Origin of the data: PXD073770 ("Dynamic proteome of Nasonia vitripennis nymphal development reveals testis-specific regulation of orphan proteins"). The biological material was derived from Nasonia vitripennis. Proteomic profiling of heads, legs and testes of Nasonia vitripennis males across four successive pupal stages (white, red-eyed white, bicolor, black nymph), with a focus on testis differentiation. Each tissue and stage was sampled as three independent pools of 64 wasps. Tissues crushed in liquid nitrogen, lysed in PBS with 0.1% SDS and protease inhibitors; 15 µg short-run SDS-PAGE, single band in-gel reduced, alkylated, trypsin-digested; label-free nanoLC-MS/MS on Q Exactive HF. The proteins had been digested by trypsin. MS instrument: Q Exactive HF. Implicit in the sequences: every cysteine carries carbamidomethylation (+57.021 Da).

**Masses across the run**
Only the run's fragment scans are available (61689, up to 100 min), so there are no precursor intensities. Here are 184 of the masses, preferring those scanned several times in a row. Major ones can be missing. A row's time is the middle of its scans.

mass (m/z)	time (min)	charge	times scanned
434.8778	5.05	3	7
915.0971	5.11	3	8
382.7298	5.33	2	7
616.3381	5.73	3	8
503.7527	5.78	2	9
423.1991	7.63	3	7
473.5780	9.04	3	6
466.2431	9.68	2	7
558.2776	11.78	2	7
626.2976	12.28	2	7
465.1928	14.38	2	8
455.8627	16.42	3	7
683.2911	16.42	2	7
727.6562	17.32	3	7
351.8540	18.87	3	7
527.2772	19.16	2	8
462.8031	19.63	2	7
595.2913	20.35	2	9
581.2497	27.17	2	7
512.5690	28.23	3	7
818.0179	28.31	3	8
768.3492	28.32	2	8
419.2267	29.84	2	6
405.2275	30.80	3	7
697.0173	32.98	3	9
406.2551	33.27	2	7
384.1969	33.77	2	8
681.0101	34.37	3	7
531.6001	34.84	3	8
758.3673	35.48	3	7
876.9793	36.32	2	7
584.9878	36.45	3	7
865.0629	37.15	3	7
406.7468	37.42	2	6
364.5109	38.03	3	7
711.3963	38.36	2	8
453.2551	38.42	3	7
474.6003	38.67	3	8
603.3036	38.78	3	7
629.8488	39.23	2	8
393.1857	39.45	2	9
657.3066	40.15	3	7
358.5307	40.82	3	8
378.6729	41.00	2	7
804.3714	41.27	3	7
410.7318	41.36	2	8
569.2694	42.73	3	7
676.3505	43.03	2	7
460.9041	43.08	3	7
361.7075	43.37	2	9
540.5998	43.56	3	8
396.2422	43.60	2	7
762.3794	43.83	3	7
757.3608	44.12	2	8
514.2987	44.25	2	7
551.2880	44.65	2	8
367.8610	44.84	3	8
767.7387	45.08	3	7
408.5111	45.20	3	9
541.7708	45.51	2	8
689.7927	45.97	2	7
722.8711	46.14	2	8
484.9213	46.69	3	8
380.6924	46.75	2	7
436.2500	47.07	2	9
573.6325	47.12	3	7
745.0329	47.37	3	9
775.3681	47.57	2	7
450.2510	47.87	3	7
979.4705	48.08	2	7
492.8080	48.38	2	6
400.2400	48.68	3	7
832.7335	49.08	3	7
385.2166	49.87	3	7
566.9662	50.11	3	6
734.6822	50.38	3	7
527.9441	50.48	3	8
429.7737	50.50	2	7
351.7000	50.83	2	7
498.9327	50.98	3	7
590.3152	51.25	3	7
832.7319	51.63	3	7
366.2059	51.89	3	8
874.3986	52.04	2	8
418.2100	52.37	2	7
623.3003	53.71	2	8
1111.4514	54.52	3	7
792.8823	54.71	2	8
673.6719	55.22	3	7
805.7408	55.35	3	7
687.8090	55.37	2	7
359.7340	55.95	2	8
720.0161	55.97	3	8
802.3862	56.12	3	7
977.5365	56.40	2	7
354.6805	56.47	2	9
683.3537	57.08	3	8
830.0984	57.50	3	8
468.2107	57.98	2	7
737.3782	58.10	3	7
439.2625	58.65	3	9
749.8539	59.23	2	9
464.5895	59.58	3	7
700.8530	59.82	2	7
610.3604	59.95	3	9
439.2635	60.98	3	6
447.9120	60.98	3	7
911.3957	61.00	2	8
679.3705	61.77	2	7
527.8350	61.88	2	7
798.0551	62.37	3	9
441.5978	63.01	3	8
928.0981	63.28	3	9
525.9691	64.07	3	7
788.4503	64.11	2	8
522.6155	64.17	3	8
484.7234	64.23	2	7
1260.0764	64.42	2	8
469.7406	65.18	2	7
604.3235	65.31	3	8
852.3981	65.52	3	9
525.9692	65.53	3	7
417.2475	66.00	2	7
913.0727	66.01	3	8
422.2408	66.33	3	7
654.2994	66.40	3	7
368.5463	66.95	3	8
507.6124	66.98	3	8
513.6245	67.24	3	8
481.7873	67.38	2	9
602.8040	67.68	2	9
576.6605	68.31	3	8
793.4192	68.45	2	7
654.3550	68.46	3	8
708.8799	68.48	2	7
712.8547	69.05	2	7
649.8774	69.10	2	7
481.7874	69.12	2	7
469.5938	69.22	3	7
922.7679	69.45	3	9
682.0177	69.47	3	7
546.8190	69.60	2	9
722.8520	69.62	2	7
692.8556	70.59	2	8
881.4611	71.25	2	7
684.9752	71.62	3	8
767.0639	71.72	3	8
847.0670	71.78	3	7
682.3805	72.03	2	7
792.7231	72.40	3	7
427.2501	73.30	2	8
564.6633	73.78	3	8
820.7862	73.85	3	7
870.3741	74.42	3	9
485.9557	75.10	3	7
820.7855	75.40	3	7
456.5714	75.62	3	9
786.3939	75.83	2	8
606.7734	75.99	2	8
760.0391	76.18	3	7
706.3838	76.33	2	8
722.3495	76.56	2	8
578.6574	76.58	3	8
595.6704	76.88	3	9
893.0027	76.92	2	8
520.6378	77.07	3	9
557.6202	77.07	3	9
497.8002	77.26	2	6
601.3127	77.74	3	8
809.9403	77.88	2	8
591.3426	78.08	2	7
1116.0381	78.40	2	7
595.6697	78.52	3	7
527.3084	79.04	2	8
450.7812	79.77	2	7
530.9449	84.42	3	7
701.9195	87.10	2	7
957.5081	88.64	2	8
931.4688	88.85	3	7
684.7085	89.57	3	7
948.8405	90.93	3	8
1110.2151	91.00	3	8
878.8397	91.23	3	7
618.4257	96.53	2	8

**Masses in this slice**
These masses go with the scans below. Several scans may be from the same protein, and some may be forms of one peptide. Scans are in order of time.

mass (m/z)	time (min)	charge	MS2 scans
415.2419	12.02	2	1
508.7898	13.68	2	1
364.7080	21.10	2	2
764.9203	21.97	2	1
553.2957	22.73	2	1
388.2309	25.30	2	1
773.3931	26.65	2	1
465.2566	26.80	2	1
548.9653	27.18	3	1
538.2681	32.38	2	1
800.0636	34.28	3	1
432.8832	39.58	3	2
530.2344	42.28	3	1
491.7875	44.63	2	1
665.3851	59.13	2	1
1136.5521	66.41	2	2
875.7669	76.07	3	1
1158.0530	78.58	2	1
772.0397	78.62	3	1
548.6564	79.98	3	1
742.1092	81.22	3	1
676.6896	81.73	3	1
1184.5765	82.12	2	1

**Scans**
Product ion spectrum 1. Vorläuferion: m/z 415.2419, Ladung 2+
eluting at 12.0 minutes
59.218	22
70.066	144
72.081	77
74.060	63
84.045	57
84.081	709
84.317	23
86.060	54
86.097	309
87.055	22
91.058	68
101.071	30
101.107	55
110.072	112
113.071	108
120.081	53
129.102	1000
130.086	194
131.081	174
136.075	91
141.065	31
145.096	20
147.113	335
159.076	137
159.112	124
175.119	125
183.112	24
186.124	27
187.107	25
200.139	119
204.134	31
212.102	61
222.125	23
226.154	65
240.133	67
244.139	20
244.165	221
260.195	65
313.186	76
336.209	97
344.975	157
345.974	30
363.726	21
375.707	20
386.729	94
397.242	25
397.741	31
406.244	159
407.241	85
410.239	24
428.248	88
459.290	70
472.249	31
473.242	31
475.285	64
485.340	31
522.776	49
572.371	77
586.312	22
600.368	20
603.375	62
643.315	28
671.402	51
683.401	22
Ranking: {"GTADKLPK": "99%"}
Protein: Sepiapterin reductase (A0A7M7GBY9)
Peaks accounted for: 70.066 -> imm P, 74.060 -> imm T, 84.081 -> imm K-NH3, 86.097 -> imm L/I, 101.107 -> imm K, 129.102 -> y1-H2O, 130.086 -> y1-NH3, 131.081 -> a2, 141.065 -> b2-H2O, 147.113 -> y1, 159.076 -> b2, 212.102 -> b3-H2O, 226.154 -> y2-H2O, 244.165 -> y2, 336.209 -> y6++, 386.729 -> y7++, 406.244 -> parent-H2O++, 428.248 -> internal ADKL, 473.242 -> b5, 485.340 -> y4, 586.312 -> b6, 600.368 -> y5, 671.402 -> y6

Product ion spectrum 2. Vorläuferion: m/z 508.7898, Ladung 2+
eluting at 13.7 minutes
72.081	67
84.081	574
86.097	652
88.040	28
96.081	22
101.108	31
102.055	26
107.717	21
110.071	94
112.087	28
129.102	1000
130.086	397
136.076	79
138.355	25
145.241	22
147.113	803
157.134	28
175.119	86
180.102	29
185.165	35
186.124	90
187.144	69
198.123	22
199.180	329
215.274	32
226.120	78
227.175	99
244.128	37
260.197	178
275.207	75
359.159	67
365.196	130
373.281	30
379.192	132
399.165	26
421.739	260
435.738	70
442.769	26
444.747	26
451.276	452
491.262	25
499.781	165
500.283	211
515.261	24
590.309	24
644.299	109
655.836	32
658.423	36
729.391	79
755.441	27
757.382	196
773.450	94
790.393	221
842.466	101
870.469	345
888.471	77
Ranking: {"DKDRELLK": "99%"}
Protein: Ubiquitin-like domain-containing CTD phosphatase 1 (100114521, A0A7M7GI27)
Peaks accounted for: 84.081 -> imm K-NH3, 86.097 -> imm L/I, 88.040 -> a1, 101.108 -> imm K, 102.055 -> imm E, 112.087 -> imm R-NH3, 129.102 -> y1-H2O, 130.086 -> y1-NH3, 147.113 -> y1, 199.180 -> internal LL-CO, 226.120 -> b2-H2O, 227.175 -> internal LL, 244.128 -> b2, 260.197 -> y2, 359.159 -> b3, 373.281 -> y3, 379.192 -> b6++, 435.738 -> b7++, 451.276 -> y7++, 499.781 -> parent-H2O++, 515.261 -> b4, 644.299 -> b5, 658.423 -> y5, 729.391 -> a6, 755.441 -> y6-H2O, 757.382 -> b6, 773.450 -> y6, 842.466 -> a7, 870.469 -> b7

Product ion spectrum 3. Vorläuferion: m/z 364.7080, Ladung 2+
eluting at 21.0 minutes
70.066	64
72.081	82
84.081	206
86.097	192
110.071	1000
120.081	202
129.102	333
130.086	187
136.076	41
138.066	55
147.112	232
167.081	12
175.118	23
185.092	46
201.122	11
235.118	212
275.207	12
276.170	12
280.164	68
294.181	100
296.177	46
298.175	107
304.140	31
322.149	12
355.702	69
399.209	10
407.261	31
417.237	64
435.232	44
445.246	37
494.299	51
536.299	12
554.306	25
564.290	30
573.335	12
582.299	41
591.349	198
Ranking: unidentified

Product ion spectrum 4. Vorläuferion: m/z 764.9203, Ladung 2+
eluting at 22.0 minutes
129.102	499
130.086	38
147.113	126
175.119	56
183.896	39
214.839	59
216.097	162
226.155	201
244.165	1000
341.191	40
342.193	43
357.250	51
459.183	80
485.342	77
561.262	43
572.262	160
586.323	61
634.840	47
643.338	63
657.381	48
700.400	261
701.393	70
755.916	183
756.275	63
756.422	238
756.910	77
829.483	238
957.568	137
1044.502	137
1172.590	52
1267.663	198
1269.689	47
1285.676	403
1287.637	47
Compared with scan 1, the neutral mass is about 699.36 Da heavier. Shared peaks include that scan's y1, y2 and y4. Moved by the same mass: that scan's b5 to 1172.590 (b11 here), b6 to 1285.676 (b12 here).
Ranking: {"NTENLKGTADKLPK": "99%"}
Protein: Sepiapterin reductase (A0A7M7GBY9)
Peaks accounted for: 129.102 -> y1-H2O, 130.086 -> y1-NH3, 147.113 -> y1, 216.097 -> b2, 226.155 -> y2-H2O, 244.165 -> y2, 357.250 -> y3, 459.183 -> b4, 485.342 -> y4, 572.262 -> b5, 634.840 -> b12-NH3++, 643.338 -> b12++, 657.381 -> y12++, 755.916 -> parent-H2O++, 756.422 -> parent-H2O++ 13C, 829.483 -> y8, 957.568 -> y9, 1044.502 -> b10, 1172.590 -> b11, 1267.663 -> b12-H2O, 1285.676 -> b12

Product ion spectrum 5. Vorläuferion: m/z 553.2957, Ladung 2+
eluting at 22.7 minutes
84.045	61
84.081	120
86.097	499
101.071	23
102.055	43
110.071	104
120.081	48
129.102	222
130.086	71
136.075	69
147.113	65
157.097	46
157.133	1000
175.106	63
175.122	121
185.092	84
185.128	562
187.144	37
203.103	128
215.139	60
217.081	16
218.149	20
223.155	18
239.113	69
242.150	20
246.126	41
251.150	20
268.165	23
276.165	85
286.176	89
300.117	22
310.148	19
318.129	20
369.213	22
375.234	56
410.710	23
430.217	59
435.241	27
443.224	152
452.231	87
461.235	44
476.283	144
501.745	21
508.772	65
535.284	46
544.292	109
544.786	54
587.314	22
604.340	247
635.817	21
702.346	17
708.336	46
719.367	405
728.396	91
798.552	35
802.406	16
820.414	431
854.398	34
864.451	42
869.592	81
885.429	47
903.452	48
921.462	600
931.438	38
Ranking: {"ALTTDQTVTR": "99%"}
Protein: Sepiapterin reductase (A0A7M7GBY9)
Peaks accounted for: 84.045 -> imm Q-NH3, 86.097 -> imm L/I, 101.071 -> imm Q, 157.133 -> a2, 175.106 -> internal TT-CO, 185.092 -> internal TT-H2O, 185.128 -> b2, 187.144 -> internal LT-CO, 203.103 -> internal TT, 215.139 -> internal LT, 217.081 -> internal TD, 268.165 -> b3-H2O, 276.165 -> y2, 286.176 -> b3, 300.117 -> internal TTD-H2O, 318.129 -> internal TTD, 369.213 -> b4-H2O, 375.234 -> y3, 410.710 -> y7++, 452.231 -> y8-H2O++, 461.235 -> y8++, 476.283 -> y4, 508.772 -> y9-H2O++, 544.292 -> parent-H2O++, 544.786 -> parent-NH3++, 587.314 -> y5-NH3, 604.340 -> y5, 702.346 -> y6-NH3, 719.367 -> y6, 802.406 -> y7-H2O, 820.414 -> y7, 903.452 -> y8-H2O, 921.462 -> y8

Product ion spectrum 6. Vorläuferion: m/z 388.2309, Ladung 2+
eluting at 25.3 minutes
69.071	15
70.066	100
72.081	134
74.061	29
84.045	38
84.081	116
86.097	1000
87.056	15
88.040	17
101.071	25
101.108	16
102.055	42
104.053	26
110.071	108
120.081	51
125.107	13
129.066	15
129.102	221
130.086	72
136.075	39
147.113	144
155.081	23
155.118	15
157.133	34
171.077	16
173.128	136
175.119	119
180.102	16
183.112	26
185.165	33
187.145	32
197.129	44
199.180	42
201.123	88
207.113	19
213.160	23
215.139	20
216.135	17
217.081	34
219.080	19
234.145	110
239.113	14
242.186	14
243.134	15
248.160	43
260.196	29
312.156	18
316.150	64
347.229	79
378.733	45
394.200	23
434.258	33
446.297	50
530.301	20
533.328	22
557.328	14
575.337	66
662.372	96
Ranking: {"LSEVLSK": "99%"}
Protein: Sepiapterin reductase (A0A7M7GBY9)
Peaks accounted for: 72.081 -> imm V, 84.045 -> imm E-H2O, 84.081 -> imm K-NH3, 86.097 -> imm L/I, 101.108 -> imm K, 102.055 -> imm E, 129.102 -> y1-H2O, 130.086 -> y1-NH3, 147.113 -> y1, 173.128 -> a2, 183.112 -> b2-H2O, 185.165 -> internal VL-CO, 201.123 -> b2, 213.160 -> internal VL, 215.139 -> y4-NH3++, 216.135 -> y2-H2O, 217.081 -> internal SE, 234.145 -> y2, 312.156 -> b3-H2O, 316.150 -> internal SEV, 347.229 -> y3, 446.297 -> y4, 557.328 -> y5-H2O, 575.337 -> y5, 662.372 -> y6

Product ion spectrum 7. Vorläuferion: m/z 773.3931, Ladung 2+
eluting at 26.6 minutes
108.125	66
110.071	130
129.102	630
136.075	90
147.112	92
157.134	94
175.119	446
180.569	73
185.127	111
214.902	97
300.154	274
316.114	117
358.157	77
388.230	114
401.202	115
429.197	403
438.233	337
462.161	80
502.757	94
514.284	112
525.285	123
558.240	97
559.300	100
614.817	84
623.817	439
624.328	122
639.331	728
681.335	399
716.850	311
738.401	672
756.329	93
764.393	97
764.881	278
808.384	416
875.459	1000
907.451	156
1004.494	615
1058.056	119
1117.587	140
Ranking: {"IADELEHVNHNVR": "99%"}
Protein: EF-hand domain-containing protein (100115765, A0A7M7ITB2)
Peaks accounted for: 110.071 -> imm H, 157.134 -> a2, 175.119 -> y1, 185.127 -> b2, 300.154 -> b3, 316.114 -> internal ADE, 388.230 -> y3, 401.202 -> a4, 429.197 -> b4, 438.233 -> y7++, 502.757 -> y8++, 525.285 -> y4, 559.300 -> y9++, 614.817 -> y10-H2O++, 623.817 -> y10++, 639.331 -> y5, 681.335 -> y11++, 716.850 -> y12++, 738.401 -> y6, 764.393 -> parent-H2O++, 764.881 -> parent-NH3++, 808.384 -> b7, 875.459 -> y7, 907.451 -> b8, 1004.494 -> y8, 1117.587 -> y9

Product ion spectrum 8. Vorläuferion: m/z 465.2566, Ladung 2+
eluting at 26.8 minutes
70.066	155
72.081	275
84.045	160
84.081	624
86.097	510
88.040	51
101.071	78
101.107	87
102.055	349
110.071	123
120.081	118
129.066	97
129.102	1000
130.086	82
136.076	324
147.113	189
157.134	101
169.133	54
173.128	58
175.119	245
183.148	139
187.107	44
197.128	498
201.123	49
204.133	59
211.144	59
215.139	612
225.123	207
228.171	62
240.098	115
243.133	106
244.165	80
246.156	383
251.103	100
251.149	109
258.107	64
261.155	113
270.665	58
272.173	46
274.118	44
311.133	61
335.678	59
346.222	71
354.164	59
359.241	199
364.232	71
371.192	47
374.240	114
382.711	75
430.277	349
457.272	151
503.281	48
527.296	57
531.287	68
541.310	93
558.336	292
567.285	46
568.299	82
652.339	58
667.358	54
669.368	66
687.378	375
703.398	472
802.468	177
Ranking: {"EIEQAIAR": "99%"}
Protein: EF-hand domain-containing protein (100115765, A0A7M7ITB2)
Peaks accounted for: 84.045 -> imm E-H2O, 86.097 -> imm L/I, 101.071 -> imm Q, 102.055 -> a1, 175.119 -> y1, 215.139 -> a2, 225.123 -> b2-H2O, 243.133 -> b2, 246.156 -> y2, 335.678 -> y6-NH3++, 354.164 -> b3-H2O, 359.241 -> y3, 371.192 -> internal IEQ, 430.277 -> y4, 541.310 -> y5-NH3, 558.336 -> y5, 669.368 -> y6-H2O, 687.378 -> y6
Further peaks fit a co-eluting peptide: KVSLELGGK, charge 2, m/z 465.78; its peaks: 147.113 -> y1, 204.133 -> y2, 228.171 -> b2, 261.155 -> y3, 374.240 -> y4, 503.281 -> y5, 703.398 -> y7, 802.468 -> y8

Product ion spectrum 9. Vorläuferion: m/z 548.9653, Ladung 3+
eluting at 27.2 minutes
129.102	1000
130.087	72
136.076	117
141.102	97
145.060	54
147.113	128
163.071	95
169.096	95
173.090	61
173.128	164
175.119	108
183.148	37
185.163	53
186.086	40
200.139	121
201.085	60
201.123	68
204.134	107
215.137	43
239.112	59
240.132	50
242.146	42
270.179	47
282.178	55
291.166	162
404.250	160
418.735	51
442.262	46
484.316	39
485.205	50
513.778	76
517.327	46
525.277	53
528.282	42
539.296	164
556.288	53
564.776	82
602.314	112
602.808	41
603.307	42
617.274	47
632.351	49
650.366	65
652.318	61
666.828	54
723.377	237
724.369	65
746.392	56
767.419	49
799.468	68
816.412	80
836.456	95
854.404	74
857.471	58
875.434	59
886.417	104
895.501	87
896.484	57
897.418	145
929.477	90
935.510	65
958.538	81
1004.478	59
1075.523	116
Ranking: {"AKLEKAEENDILSGK": "99%"}
Protein: EF-hand domain-containing protein (100115765, A0A7M7ITB2)
Peaks accounted for: 129.102 -> y1-H2O, 130.087 -> y1-NH3, 147.113 -> y1, 200.139 -> b2, 204.134 -> y2, 291.166 -> y3, 404.250 -> y4, 442.262 -> b4, 517.327 -> y5, 564.776 -> b10++, 602.314 -> y11++, 632.351 -> y6, 666.828 -> y12++, 723.377 -> y13++, 746.392 -> y7, 875.434 -> y8, 1004.478 -> y9, 1075.523 -> y10

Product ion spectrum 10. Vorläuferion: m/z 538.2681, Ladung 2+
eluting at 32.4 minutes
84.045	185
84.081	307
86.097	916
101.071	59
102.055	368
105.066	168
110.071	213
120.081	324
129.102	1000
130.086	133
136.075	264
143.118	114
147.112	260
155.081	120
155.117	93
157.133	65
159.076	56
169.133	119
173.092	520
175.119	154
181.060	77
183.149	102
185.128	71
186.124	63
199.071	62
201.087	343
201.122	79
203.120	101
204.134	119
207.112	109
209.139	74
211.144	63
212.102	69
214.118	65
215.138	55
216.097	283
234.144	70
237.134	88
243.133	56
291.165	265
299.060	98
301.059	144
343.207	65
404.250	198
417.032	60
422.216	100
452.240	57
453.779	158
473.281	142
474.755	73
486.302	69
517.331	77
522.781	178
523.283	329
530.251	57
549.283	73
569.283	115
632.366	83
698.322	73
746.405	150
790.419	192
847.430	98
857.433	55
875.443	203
Relative to scan 9, the neutral mass is about 569.35 Da lighter. The peaks in common include scan 9's y1, y2, y3, y4, y5, y6, y7 and y8.
Ranking: {"AEENDILSGK": "99%"}
Protein: EF-hand domain-containing protein (100115765, A0A7M7ITB2)
Peaks accounted for: 84.045 -> imm E-H2O, 84.081 -> imm K-NH3, 86.097 -> imm L/I, 102.055 -> imm E, 129.102 -> y1-H2O, 130.086 -> y1-NH3, 147.112 -> y1, 173.092 -> a2, 186.124 -> y2-H2O, 201.087 -> b2, 204.134 -> y2, 291.165 -> y3, 404.250 -> y4, 517.331 -> y5, 632.366 -> y6, 746.405 -> y7, 857.433 -> y8-H2O, 875.443 -> y8

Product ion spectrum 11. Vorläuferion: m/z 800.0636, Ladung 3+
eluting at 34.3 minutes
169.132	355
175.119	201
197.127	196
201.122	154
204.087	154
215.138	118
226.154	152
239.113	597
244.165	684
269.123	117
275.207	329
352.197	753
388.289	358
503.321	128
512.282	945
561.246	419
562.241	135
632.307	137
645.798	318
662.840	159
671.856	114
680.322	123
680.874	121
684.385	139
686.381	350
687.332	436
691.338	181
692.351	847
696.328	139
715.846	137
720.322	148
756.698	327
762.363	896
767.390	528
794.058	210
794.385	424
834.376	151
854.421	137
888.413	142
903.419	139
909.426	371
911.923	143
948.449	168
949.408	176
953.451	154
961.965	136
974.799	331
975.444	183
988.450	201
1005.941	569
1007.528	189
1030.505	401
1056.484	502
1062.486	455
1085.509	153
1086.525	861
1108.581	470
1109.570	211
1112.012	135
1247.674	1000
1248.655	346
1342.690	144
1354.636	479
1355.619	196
Ranking: {"IPEHVDHNNPHTFEIDDLKK": "90%"}
Protein: EF-hand domain-containing protein (100115765, A0A7M7ITB2)
Peaks accounted for: 275.207 -> y2, 388.289 -> y3, 503.321 -> y4, 645.798 -> b11++, 662.840 -> y11-H2O++, 671.856 -> y11++, 691.338 -> b6, 696.328 -> b12++, 762.363 -> y19+++, 794.058 -> parent-H2O+++, 794.385 -> parent-NH3+++, 834.376 -> b14++, 854.421 -> y14++, 903.419 -> y15-NH3++, 911.923 -> y15++, 1005.941 -> b17++, 1007.528 -> y8, 1056.484 -> b9, 1062.486 -> b18++, 1085.509 -> y18-H2O++, 1108.581 -> y9, 1342.690 -> y11

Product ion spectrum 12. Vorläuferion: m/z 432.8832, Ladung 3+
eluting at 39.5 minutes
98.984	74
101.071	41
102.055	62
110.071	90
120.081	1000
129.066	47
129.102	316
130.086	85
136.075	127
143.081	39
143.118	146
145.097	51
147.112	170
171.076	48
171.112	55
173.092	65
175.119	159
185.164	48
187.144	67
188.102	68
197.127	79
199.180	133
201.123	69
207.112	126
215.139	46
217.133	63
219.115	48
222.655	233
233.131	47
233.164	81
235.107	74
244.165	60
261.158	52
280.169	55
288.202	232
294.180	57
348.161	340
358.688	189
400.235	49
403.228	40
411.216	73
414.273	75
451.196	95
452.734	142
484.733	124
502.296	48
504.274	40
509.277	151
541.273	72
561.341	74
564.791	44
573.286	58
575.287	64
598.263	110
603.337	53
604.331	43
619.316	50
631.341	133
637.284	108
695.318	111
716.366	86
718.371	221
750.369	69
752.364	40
Ranking: {"NTIM[+15.9949]FDDIRR": "99%"}
Protein: Ubiquitin-like domain-containing CTD phosphatase 1 (100114521, A0A7M7GI27)
Peaks accounted for: 120.081 -> imm F, 175.119 -> y1, 188.102 -> a2, 222.655 -> y3++, 280.169 -> y4++, 411.216 -> y6++, 452.734 -> y7-CH4SO++, 484.733 -> y7++, 509.277 -> y8-CH4SO++, 541.273 -> y8++
Further peaks fit a co-eluting peptide: FSEVDIR, charge 2, m/z 433.22; its peaks: 235.107 -> b2, 288.202 -> y2, 403.228 -> y3, 502.296 -> y4, 631.341 -> y5, 718.371 -> y6

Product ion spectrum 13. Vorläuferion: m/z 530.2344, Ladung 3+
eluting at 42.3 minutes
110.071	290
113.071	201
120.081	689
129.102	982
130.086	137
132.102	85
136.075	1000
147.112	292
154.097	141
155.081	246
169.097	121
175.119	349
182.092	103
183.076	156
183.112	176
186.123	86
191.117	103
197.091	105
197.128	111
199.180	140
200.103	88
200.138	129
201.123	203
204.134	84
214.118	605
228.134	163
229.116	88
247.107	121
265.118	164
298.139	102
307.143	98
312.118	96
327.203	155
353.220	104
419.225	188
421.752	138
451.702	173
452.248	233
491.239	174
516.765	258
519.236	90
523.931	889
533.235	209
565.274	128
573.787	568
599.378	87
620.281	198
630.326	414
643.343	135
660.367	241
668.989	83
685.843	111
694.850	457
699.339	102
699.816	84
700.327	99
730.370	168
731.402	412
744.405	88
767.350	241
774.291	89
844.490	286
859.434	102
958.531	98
Ranking: {"YKSGDHVDYYDNL": "90%"}
Protein: Sepiapterin reductase (A0A7M7GBY9)
Peaks accounted for: 110.071 -> imm H, 132.102 -> y1, 136.075 -> imm Y, 228.134 -> y2-H2O, 229.116 -> y2-NH3, 451.702 -> b8++, 533.235 -> b9++

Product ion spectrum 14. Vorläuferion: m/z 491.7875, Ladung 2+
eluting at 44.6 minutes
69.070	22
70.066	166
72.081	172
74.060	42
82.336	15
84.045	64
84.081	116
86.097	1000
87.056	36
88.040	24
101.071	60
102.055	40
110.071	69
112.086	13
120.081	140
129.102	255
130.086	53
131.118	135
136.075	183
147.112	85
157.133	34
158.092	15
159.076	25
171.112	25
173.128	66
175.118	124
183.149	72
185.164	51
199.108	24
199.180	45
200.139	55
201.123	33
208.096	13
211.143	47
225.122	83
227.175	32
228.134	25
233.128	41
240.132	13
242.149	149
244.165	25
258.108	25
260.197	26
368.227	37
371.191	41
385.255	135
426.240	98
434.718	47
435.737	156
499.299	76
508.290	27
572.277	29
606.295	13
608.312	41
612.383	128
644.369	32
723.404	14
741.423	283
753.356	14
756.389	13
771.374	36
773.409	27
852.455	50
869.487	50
Ranking: {"IQELNPLR": "99%"}
Protein: Ubiquitin-like domain-containing CTD phosphatase 1 (100114521, A0A7M7GI27)
Peaks accounted for: 70.066 -> imm P, 84.045 -> imm E-H2O, 86.097 -> imm L/I, 87.056 -> imm N, 101.071 -> imm Q, 102.055 -> imm E, 112.086 -> imm R-NH3, 158.092 -> y1-NH3, 175.118 -> y1, 183.149 -> internal PL-CO, 200.139 -> internal LN-CO, 211.143 -> internal PL, 225.122 -> b2-NH3, 228.134 -> internal LN, 242.149 -> b2, 258.108 -> internal QE, 368.227 -> y3-NH3, 371.191 -> b3, 385.255 -> y3, 426.240 -> y7-H2O++, 499.299 -> y4, 612.383 -> y5, 741.423 -> y6, 852.455 -> y7-NH3, 869.487 -> y7

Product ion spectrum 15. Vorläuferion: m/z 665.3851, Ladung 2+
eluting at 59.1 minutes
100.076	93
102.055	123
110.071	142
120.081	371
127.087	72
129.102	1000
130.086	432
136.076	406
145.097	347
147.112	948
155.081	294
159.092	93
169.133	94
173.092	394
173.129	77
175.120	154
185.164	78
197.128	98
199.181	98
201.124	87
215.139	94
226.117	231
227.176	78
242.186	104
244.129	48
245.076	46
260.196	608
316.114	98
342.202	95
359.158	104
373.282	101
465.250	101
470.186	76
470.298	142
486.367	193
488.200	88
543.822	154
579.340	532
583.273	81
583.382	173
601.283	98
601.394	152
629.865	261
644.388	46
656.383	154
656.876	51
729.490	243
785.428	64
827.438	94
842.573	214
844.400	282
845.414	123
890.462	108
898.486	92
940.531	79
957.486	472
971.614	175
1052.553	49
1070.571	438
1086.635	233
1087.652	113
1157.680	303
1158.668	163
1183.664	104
Ranking: {"ATADELKDIIIK": "99%"}
Protein: Sepiapterin reductase (A0A7M7GBY9)
Peaks accounted for: 102.055 -> imm E, 129.102 -> y1-H2O, 130.086 -> y1-NH3, 145.097 -> a2, 147.112 -> y1, 155.081 -> b2-H2O, 173.092 -> b2, 199.181 -> internal II-CO, 226.117 -> b3-H2O, 227.176 -> internal II, 242.186 -> y2-H2O, 244.129 -> b3, 245.076 -> internal DE, 260.196 -> y2, 316.114 -> internal ADE, 342.202 -> internal DII, 359.158 -> b4, 373.282 -> y3, 470.186 -> b5-H2O, 470.298 -> internal LKDI, 486.367 -> y4, 488.200 -> b5, 543.822 -> y9++, 579.340 -> y10++, 583.273 -> b6-H2O, 583.382 -> y5-H2O, 601.283 -> b6, 601.394 -> y5, 629.865 -> y11++, 656.383 -> parent-H2O++, 656.876 -> parent-NH3++, 729.490 -> y6, 842.573 -> y7, 844.400 -> b8, 957.486 -> b9, 971.614 -> y8, 1052.553 -> b10-H2O, 1070.571 -> b10, 1086.635 -> y9, 1157.680 -> y10, 1183.664 -> b11

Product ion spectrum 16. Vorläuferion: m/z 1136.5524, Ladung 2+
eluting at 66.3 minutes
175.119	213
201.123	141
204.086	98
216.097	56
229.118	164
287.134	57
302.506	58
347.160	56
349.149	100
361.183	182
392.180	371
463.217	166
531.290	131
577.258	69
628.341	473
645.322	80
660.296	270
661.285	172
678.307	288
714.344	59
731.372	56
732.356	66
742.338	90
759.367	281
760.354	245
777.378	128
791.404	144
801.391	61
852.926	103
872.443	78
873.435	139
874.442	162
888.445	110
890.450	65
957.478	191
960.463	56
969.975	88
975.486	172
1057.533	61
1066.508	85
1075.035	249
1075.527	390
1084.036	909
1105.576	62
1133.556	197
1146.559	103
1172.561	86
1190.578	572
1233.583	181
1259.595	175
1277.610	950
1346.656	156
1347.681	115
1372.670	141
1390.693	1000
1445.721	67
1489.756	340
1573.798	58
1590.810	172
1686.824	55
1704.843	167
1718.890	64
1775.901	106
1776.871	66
Ranking: no peptide assigned

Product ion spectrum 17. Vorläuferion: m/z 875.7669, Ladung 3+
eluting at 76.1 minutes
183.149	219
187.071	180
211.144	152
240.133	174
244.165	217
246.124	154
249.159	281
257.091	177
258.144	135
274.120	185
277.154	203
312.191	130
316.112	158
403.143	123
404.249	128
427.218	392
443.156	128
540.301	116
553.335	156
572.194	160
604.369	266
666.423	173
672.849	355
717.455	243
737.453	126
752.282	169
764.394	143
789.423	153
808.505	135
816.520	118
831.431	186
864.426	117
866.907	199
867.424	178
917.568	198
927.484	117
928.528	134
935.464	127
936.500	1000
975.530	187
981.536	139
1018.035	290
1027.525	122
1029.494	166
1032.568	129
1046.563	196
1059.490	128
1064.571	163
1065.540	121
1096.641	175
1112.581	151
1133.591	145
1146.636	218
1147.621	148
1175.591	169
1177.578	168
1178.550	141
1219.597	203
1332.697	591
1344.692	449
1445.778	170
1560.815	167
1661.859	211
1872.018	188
Ranking: {"WSGEEYPITDIGENDTVLSLKEK at M+2": "99%"}
Protein: Ubiquitin-like domain-containing CTD phosphatase 1 (100114521, A0A7M7GI27)
Peaks accounted for: 246.124 -> a2, 258.144 -> y2-H2O, 274.120 -> b2, 312.191 -> internal PIT, 316.112 -> internal GEE, 403.143 -> internal SGEE, 404.249 -> y3, 427.218 -> internal PITD, 540.301 -> internal PITDI, 604.369 -> y5, 717.455 -> y6, 752.282 -> b6, 816.520 -> y7, 831.431 -> y15++, 917.568 -> y8, 927.484 -> y17-H2O++, 936.500 -> y17++, 1018.035 -> y18++, 1146.636 -> y10, 1175.591 -> y21++, 1332.697 -> y12, 1445.778 -> y13, 1560.815 -> y14, 1661.859 -> y15, 1872.018 -> y17

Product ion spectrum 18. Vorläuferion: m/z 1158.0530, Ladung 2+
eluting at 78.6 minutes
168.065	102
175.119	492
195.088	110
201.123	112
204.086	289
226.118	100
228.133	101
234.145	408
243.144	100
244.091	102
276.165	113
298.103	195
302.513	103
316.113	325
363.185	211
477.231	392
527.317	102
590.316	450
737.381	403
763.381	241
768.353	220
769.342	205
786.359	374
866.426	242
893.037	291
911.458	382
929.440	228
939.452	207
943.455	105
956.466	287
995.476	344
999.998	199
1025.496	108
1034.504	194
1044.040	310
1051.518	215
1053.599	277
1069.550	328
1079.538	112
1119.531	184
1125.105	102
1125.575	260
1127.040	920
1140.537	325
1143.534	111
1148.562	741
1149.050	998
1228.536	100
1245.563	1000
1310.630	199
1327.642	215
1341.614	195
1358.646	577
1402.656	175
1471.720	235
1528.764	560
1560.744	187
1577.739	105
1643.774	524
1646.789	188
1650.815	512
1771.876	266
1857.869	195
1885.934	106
Ranking: {"EADLNKDGLISYEEFLNESK at M+1": "99%"}
Protein: EF-hand domain-containing protein (100115765, A0A7M7ITB2)
Peaks accounted for: 201.123 -> internal IS, 228.133 -> internal LN, 234.145 -> y2, 243.144 -> internal NK, 244.091 -> internal NE, 298.103 -> b3-H2O, 316.113 -> b3, 363.185 -> y3, 477.231 -> y4, 590.316 -> y5, 737.381 -> y6, 768.353 -> b7-H2O, 769.342 -> b7-NH3, 786.359 -> b7, 866.426 -> y7, 939.452 -> b9-NH3, 943.455 -> y16++, 956.466 -> b9, 995.476 -> y8, 999.998 -> y17++, 1069.550 -> b10, 1140.537 -> y9-H2O, 1148.562 -> parent-H2O++, 1149.050 -> parent-NH3++, 1228.536 -> y10-NH3, 1245.563 -> y10, 1341.614 -> y11-NH3, 1358.646 -> y11, 1471.720 -> y12, 1528.764 -> y13, 1577.739 -> b14, 1643.774 -> y14, 1771.876 -> y15, 1885.934 -> y16

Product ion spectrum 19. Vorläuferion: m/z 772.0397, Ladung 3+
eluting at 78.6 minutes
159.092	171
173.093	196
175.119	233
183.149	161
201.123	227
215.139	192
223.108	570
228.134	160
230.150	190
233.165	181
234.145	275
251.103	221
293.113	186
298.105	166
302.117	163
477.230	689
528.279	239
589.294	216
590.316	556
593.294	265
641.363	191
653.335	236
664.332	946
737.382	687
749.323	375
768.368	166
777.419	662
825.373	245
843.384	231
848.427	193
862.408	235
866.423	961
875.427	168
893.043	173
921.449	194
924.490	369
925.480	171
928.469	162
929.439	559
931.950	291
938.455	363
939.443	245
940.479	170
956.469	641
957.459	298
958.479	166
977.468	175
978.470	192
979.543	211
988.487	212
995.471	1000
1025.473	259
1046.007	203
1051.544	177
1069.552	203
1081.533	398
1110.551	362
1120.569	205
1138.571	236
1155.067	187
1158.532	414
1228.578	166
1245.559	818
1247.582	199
Ranking: {"EADLNKDGLISYEEFLNESK": "99%"}
Protein: EF-hand domain-containing protein (100115765, A0A7M7ITB2)
Peaks accounted for: 173.093 -> a2, 201.123 -> internal IS, 223.108 -> internal SY-CO, 228.134 -> internal LN, 234.145 -> y2, 251.103 -> internal SY, 293.113 -> internal YE, 298.105 -> b3-H2O, 477.230 -> y4, 590.316 -> y5, 737.382 -> y6, 825.373 -> b8-H2O, 843.384 -> b8, 866.423 -> y7, 928.469 -> a9, 938.455 -> b9-H2O, 939.443 -> b9-NH3, 956.469 -> b9, 995.471 -> y8, 1051.544 -> b10-H2O, 1069.552 -> b10, 1138.571 -> b11-H2O, 1158.532 -> y9, 1245.559 -> y10
Further peaks fit a co-eluting peptide: SDGM[+15.9949]LFPDKATLYICGIEDR, charge 3, m/z 773.03; its peaks: 175.119 -> y1, 589.294 -> y5, 749.323 -> y6, 862.408 -> y7, 1025.473 -> y8

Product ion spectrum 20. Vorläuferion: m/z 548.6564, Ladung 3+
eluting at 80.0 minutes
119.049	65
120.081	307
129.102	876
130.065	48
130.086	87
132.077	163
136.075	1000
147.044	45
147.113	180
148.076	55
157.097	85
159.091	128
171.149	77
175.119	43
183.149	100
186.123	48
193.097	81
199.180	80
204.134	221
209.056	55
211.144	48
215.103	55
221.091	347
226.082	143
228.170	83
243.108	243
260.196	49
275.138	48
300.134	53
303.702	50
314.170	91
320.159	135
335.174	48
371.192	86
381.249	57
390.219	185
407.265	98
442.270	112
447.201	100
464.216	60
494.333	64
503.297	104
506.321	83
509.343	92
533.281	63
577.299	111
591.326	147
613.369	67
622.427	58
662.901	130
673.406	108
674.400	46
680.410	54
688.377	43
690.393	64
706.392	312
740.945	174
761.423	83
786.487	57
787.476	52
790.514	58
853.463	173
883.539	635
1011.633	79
Ranking: {"YGVVDVKPLGIIWGK": "99%"}
Protein: Ubiquitin-like domain-containing CTD phosphatase 1 (100114521, A0A7M7GI27)
Peaks accounted for: 129.102 -> y1-H2O, 130.086 -> y1-NH3, 136.075 -> imm Y, 147.113 -> y1, 157.097 -> internal GV, 159.091 -> imm W, 183.149 -> internal PL-CO, 186.123 -> y2-H2O, 193.097 -> a2, 204.134 -> y2, 211.144 -> internal PL, 215.103 -> internal VD, 221.091 -> b2, 228.170 -> internal VK, 314.170 -> internal VVD, 320.159 -> b3, 371.192 -> internal GVVD, 381.249 -> internal PLGI, 442.270 -> y8++, 494.333 -> internal PLGII, 503.297 -> y4, 506.321 -> y9++, 613.369 -> y11++, 662.901 -> y12++, 673.406 -> y6, 680.410 -> internal PLGIIW, 740.945 -> y14++, 761.423 -> b7, 786.487 -> y7, 883.539 -> y8, 1011.633 -> y9

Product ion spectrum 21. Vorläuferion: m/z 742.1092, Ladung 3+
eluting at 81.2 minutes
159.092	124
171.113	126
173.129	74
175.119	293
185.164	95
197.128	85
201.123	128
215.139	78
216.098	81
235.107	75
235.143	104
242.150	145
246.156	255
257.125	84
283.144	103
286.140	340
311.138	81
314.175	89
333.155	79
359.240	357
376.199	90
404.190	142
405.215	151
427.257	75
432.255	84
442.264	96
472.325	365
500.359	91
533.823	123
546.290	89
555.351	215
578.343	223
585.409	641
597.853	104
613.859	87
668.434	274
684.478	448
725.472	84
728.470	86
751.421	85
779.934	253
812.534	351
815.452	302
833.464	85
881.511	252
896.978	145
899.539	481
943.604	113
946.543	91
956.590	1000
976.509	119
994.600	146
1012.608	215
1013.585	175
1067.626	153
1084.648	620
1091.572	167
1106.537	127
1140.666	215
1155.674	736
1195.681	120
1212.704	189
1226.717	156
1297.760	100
Ranking: {"KIAEILGSSLQQGSQVLLLAR": "99%"}
Protein: Sepiapterin reductase (A0A7M7GBY9)
Peaks accounted for: 171.113 -> internal LG, 173.129 -> internal SL-CO, 175.119 -> y1, 201.123 -> internal SL, 216.098 -> internal SQ, 242.150 -> internal LQ, 246.156 -> y2, 257.125 -> internal QQ, 359.240 -> y3, 427.257 -> internal IAEI, 442.264 -> b4, 472.325 -> y4, 533.823 -> y10-H2O++, 555.351 -> b5, 585.409 -> y5, 597.853 -> y11-H2O++, 668.434 -> b6, 684.478 -> y6, 812.534 -> y7, 881.511 -> b9-H2O, 956.590 -> y9, 994.600 -> b10-H2O, 1012.608 -> b10, 1067.626 -> y10-NH3, 1084.648 -> y10, 1140.666 -> b11, 1195.681 -> y11-NH3, 1212.704 -> y11

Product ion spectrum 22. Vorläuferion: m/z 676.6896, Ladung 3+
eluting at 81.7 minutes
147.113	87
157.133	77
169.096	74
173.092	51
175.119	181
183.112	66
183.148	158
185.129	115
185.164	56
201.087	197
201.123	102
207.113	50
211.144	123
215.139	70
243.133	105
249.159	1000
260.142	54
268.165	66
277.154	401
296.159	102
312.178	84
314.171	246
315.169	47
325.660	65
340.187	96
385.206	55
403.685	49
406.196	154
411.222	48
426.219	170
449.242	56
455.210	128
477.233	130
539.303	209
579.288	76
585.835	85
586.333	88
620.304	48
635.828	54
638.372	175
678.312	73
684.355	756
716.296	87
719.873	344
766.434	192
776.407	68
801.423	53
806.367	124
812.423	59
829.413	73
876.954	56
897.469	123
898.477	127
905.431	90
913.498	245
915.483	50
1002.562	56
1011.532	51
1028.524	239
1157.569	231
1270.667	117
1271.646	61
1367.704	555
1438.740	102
Ranking: {"YLEAIAPLEDFQVLNHR": "99%"}
Protein: Ubiquitin-like domain-containing CTD phosphatase 1 (100114521, A0A7M7GI27)
Peaks accounted for: 157.133 -> internal AI-CO, 169.096 -> internal AP, 173.092 -> internal EA-CO, 175.119 -> y1, 183.148 -> internal PL-CO, 185.129 -> internal AI, 201.087 -> internal EA, 211.144 -> internal PL, 215.139 -> internal LE-CO, 243.133 -> internal LE, 249.159 -> a2, 277.154 -> b2, 296.159 -> internal LEA-H2O, 312.178 -> y2, 314.171 -> internal LEA, 340.187 -> internal PLE, 385.206 -> internal EAIA, 406.196 -> b3, 411.222 -> internal APLE, 426.219 -> y3, 455.210 -> internal PLED, 477.233 -> b4, 539.303 -> y4, 579.288 -> y9++, 635.828 -> y10++, 638.372 -> y5, 684.355 -> y11++, 719.873 -> y12++, 766.434 -> y6, 913.498 -> y7, 1028.524 -> y8, 1157.569 -> y9, 1367.704 -> y11, 1438.740 -> y12

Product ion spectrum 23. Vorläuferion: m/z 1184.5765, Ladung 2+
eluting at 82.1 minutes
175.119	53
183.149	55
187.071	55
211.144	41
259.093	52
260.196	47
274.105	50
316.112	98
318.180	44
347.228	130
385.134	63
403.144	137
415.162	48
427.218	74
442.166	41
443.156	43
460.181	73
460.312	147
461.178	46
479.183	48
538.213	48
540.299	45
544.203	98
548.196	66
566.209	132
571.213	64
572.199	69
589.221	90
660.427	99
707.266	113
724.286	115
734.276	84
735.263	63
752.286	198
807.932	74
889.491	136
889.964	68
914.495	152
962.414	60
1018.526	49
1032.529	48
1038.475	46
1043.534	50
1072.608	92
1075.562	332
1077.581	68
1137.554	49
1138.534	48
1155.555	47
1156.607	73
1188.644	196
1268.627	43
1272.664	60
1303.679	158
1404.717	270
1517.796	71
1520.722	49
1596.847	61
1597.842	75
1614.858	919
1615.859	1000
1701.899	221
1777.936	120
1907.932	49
Ranking: {"WSGEEYPITDIGENDTVLSLK at M+2": "99%"}
Protein: Ubiquitin-like domain-containing CTD phosphatase 1 (100114521, A0A7M7GI27)
Peaks accounted for: 183.149 -> internal PI-CO, 187.071 -> internal GE, 211.144 -> internal PI, 259.093 -> internal EE, 260.196 -> y2, 274.105 -> internal SGE, 316.112 -> internal GEE, 347.228 -> y3, 403.144 -> internal SGEE, 427.218 -> internal PITD, 442.166 -> b4-H2O, 460.181 -> b4, 460.312 -> y4, 540.299 -> internal PITDI, 571.213 -> b5-H2O, 589.221 -> b5, 660.427 -> y6, 734.276 -> b6-H2O, 752.286 -> b6, 807.932 -> y15++, 889.491 -> y8, 962.414 -> b8, 1018.526 -> y9, 1075.562 -> y10, 1188.644 -> y11, 1303.679 -> y12, 1404.717 -> y13, 1517.796 -> y14, 1596.847 -> y15-H2O, 1597.842 -> y15-NH3, 1614.858 -> y15, 1615.859 -> y15 13C, 1777.936 -> y16

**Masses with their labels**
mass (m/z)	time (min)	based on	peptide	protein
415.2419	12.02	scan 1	GTADKLPK	Sepiapterin reductase (A0A7M7GBY9)
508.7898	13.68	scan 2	DKDRELLK	Ubiquitin-like domain-containing CTD phosphatase 1 (A0A7M7GI27)
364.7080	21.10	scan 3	unlabelled	-
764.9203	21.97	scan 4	NTENLKGTADKLPK	Sepiapterin reductase (A0A7M7GBY9)
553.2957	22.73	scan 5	ALTTDQTVTR	Sepiapterin reductase (A0A7M7GBY9)
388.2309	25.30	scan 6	LSEVLSK	Sepiapterin reductase (A0A7M7GBY9)
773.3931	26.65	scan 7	IADELEHVNHNVR	EF-hand domain-containing protein (A0A7M7ITB2)
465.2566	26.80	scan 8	EIEQAIAR	EF-hand domain-containing protein (A0A7M7ITB2)
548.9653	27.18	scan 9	AKLEKAEENDILSGK	EF-hand domain-containing protein (A0A7M7ITB2)
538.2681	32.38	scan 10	AEENDILSGK	EF-hand domain-containing protein (A0A7M7ITB2)
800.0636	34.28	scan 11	IPEHVDHNNPHTFEIDDLKK	EF-hand domain-containing protein (A0A7M7ITB2)
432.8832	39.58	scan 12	NTIM[+15.9949]FDDIRR	Ubiquitin-like domain-containing CTD phosphatase 1 (A0A7M7GI27)
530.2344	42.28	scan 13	YKSGDHVDYYDNL	Sepiapterin reductase (A0A7M7GBY9)
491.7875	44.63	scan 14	IQELNPLR	Ubiquitin-like domain-containing CTD phosphatase 1 (A0A7M7GI27)
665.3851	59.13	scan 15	ATADELKDIIIK	Sepiapterin reductase (A0A7M7GBY9)
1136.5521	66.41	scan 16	unlabelled	-
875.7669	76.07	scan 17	WSGEEYPITDIGENDTVLSLKEK at M+2	Ubiquitin-like domain-containing CTD phosphatase 1 (A0A7M7GI27)
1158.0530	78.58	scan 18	EADLNKDGLISYEEFLNESK at M+1	EF-hand domain-containing protein (A0A7M7ITB2)
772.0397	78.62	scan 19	EADLNKDGLISYEEFLNESK	EF-hand domain-containing protein (A0A7M7ITB2)
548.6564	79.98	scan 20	YGVVDVKPLGIIWGK	Ubiquitin-like domain-containing CTD phosphatase 1 (A0A7M7GI27)
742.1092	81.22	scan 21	KIAEILGSSLQQGSQVLLLAR	Sepiapterin reductase (A0A7M7GBY9)
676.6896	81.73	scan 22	YLEAIAPLEDFQVLNHR	Ubiquitin-like domain-containing CTD phosphatase 1 (A0A7M7GI27)
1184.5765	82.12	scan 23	WSGEEYPITDIGENDTVLSLK at M+2	Ubiquitin-like domain-containing CTD phosphatase 1 (A0A7M7GI27)

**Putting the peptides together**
- Scans 1, 4, 5, 6, 13, 15 and 21: 7 peptides of Sepiapterin reductase (A0A7M7GBY9). These scans cover residues 24-58, 72-83, 231-247 and 250-262 of its 262 residues.
- Scans 2, 12, 14, 17, 20, 22 and 23: 7 peptides of Ubiquitin-like domain-containing CTD phosphatase 1 (100114521, A0A7M7GI27). These scans cover residues 11-33, 129-136, 226-240, 248-257, 280-287 and 291-307 of its 333 residues.
- Scans 7, 8, 9, 10, 11, 18 and 19: 6 peptides of EF-hand domain-containing protein (100115765, A0A7M7ITB2). These scans cover residues 68-95, 130-149, 295-314 and 348-355 of its 576 residues.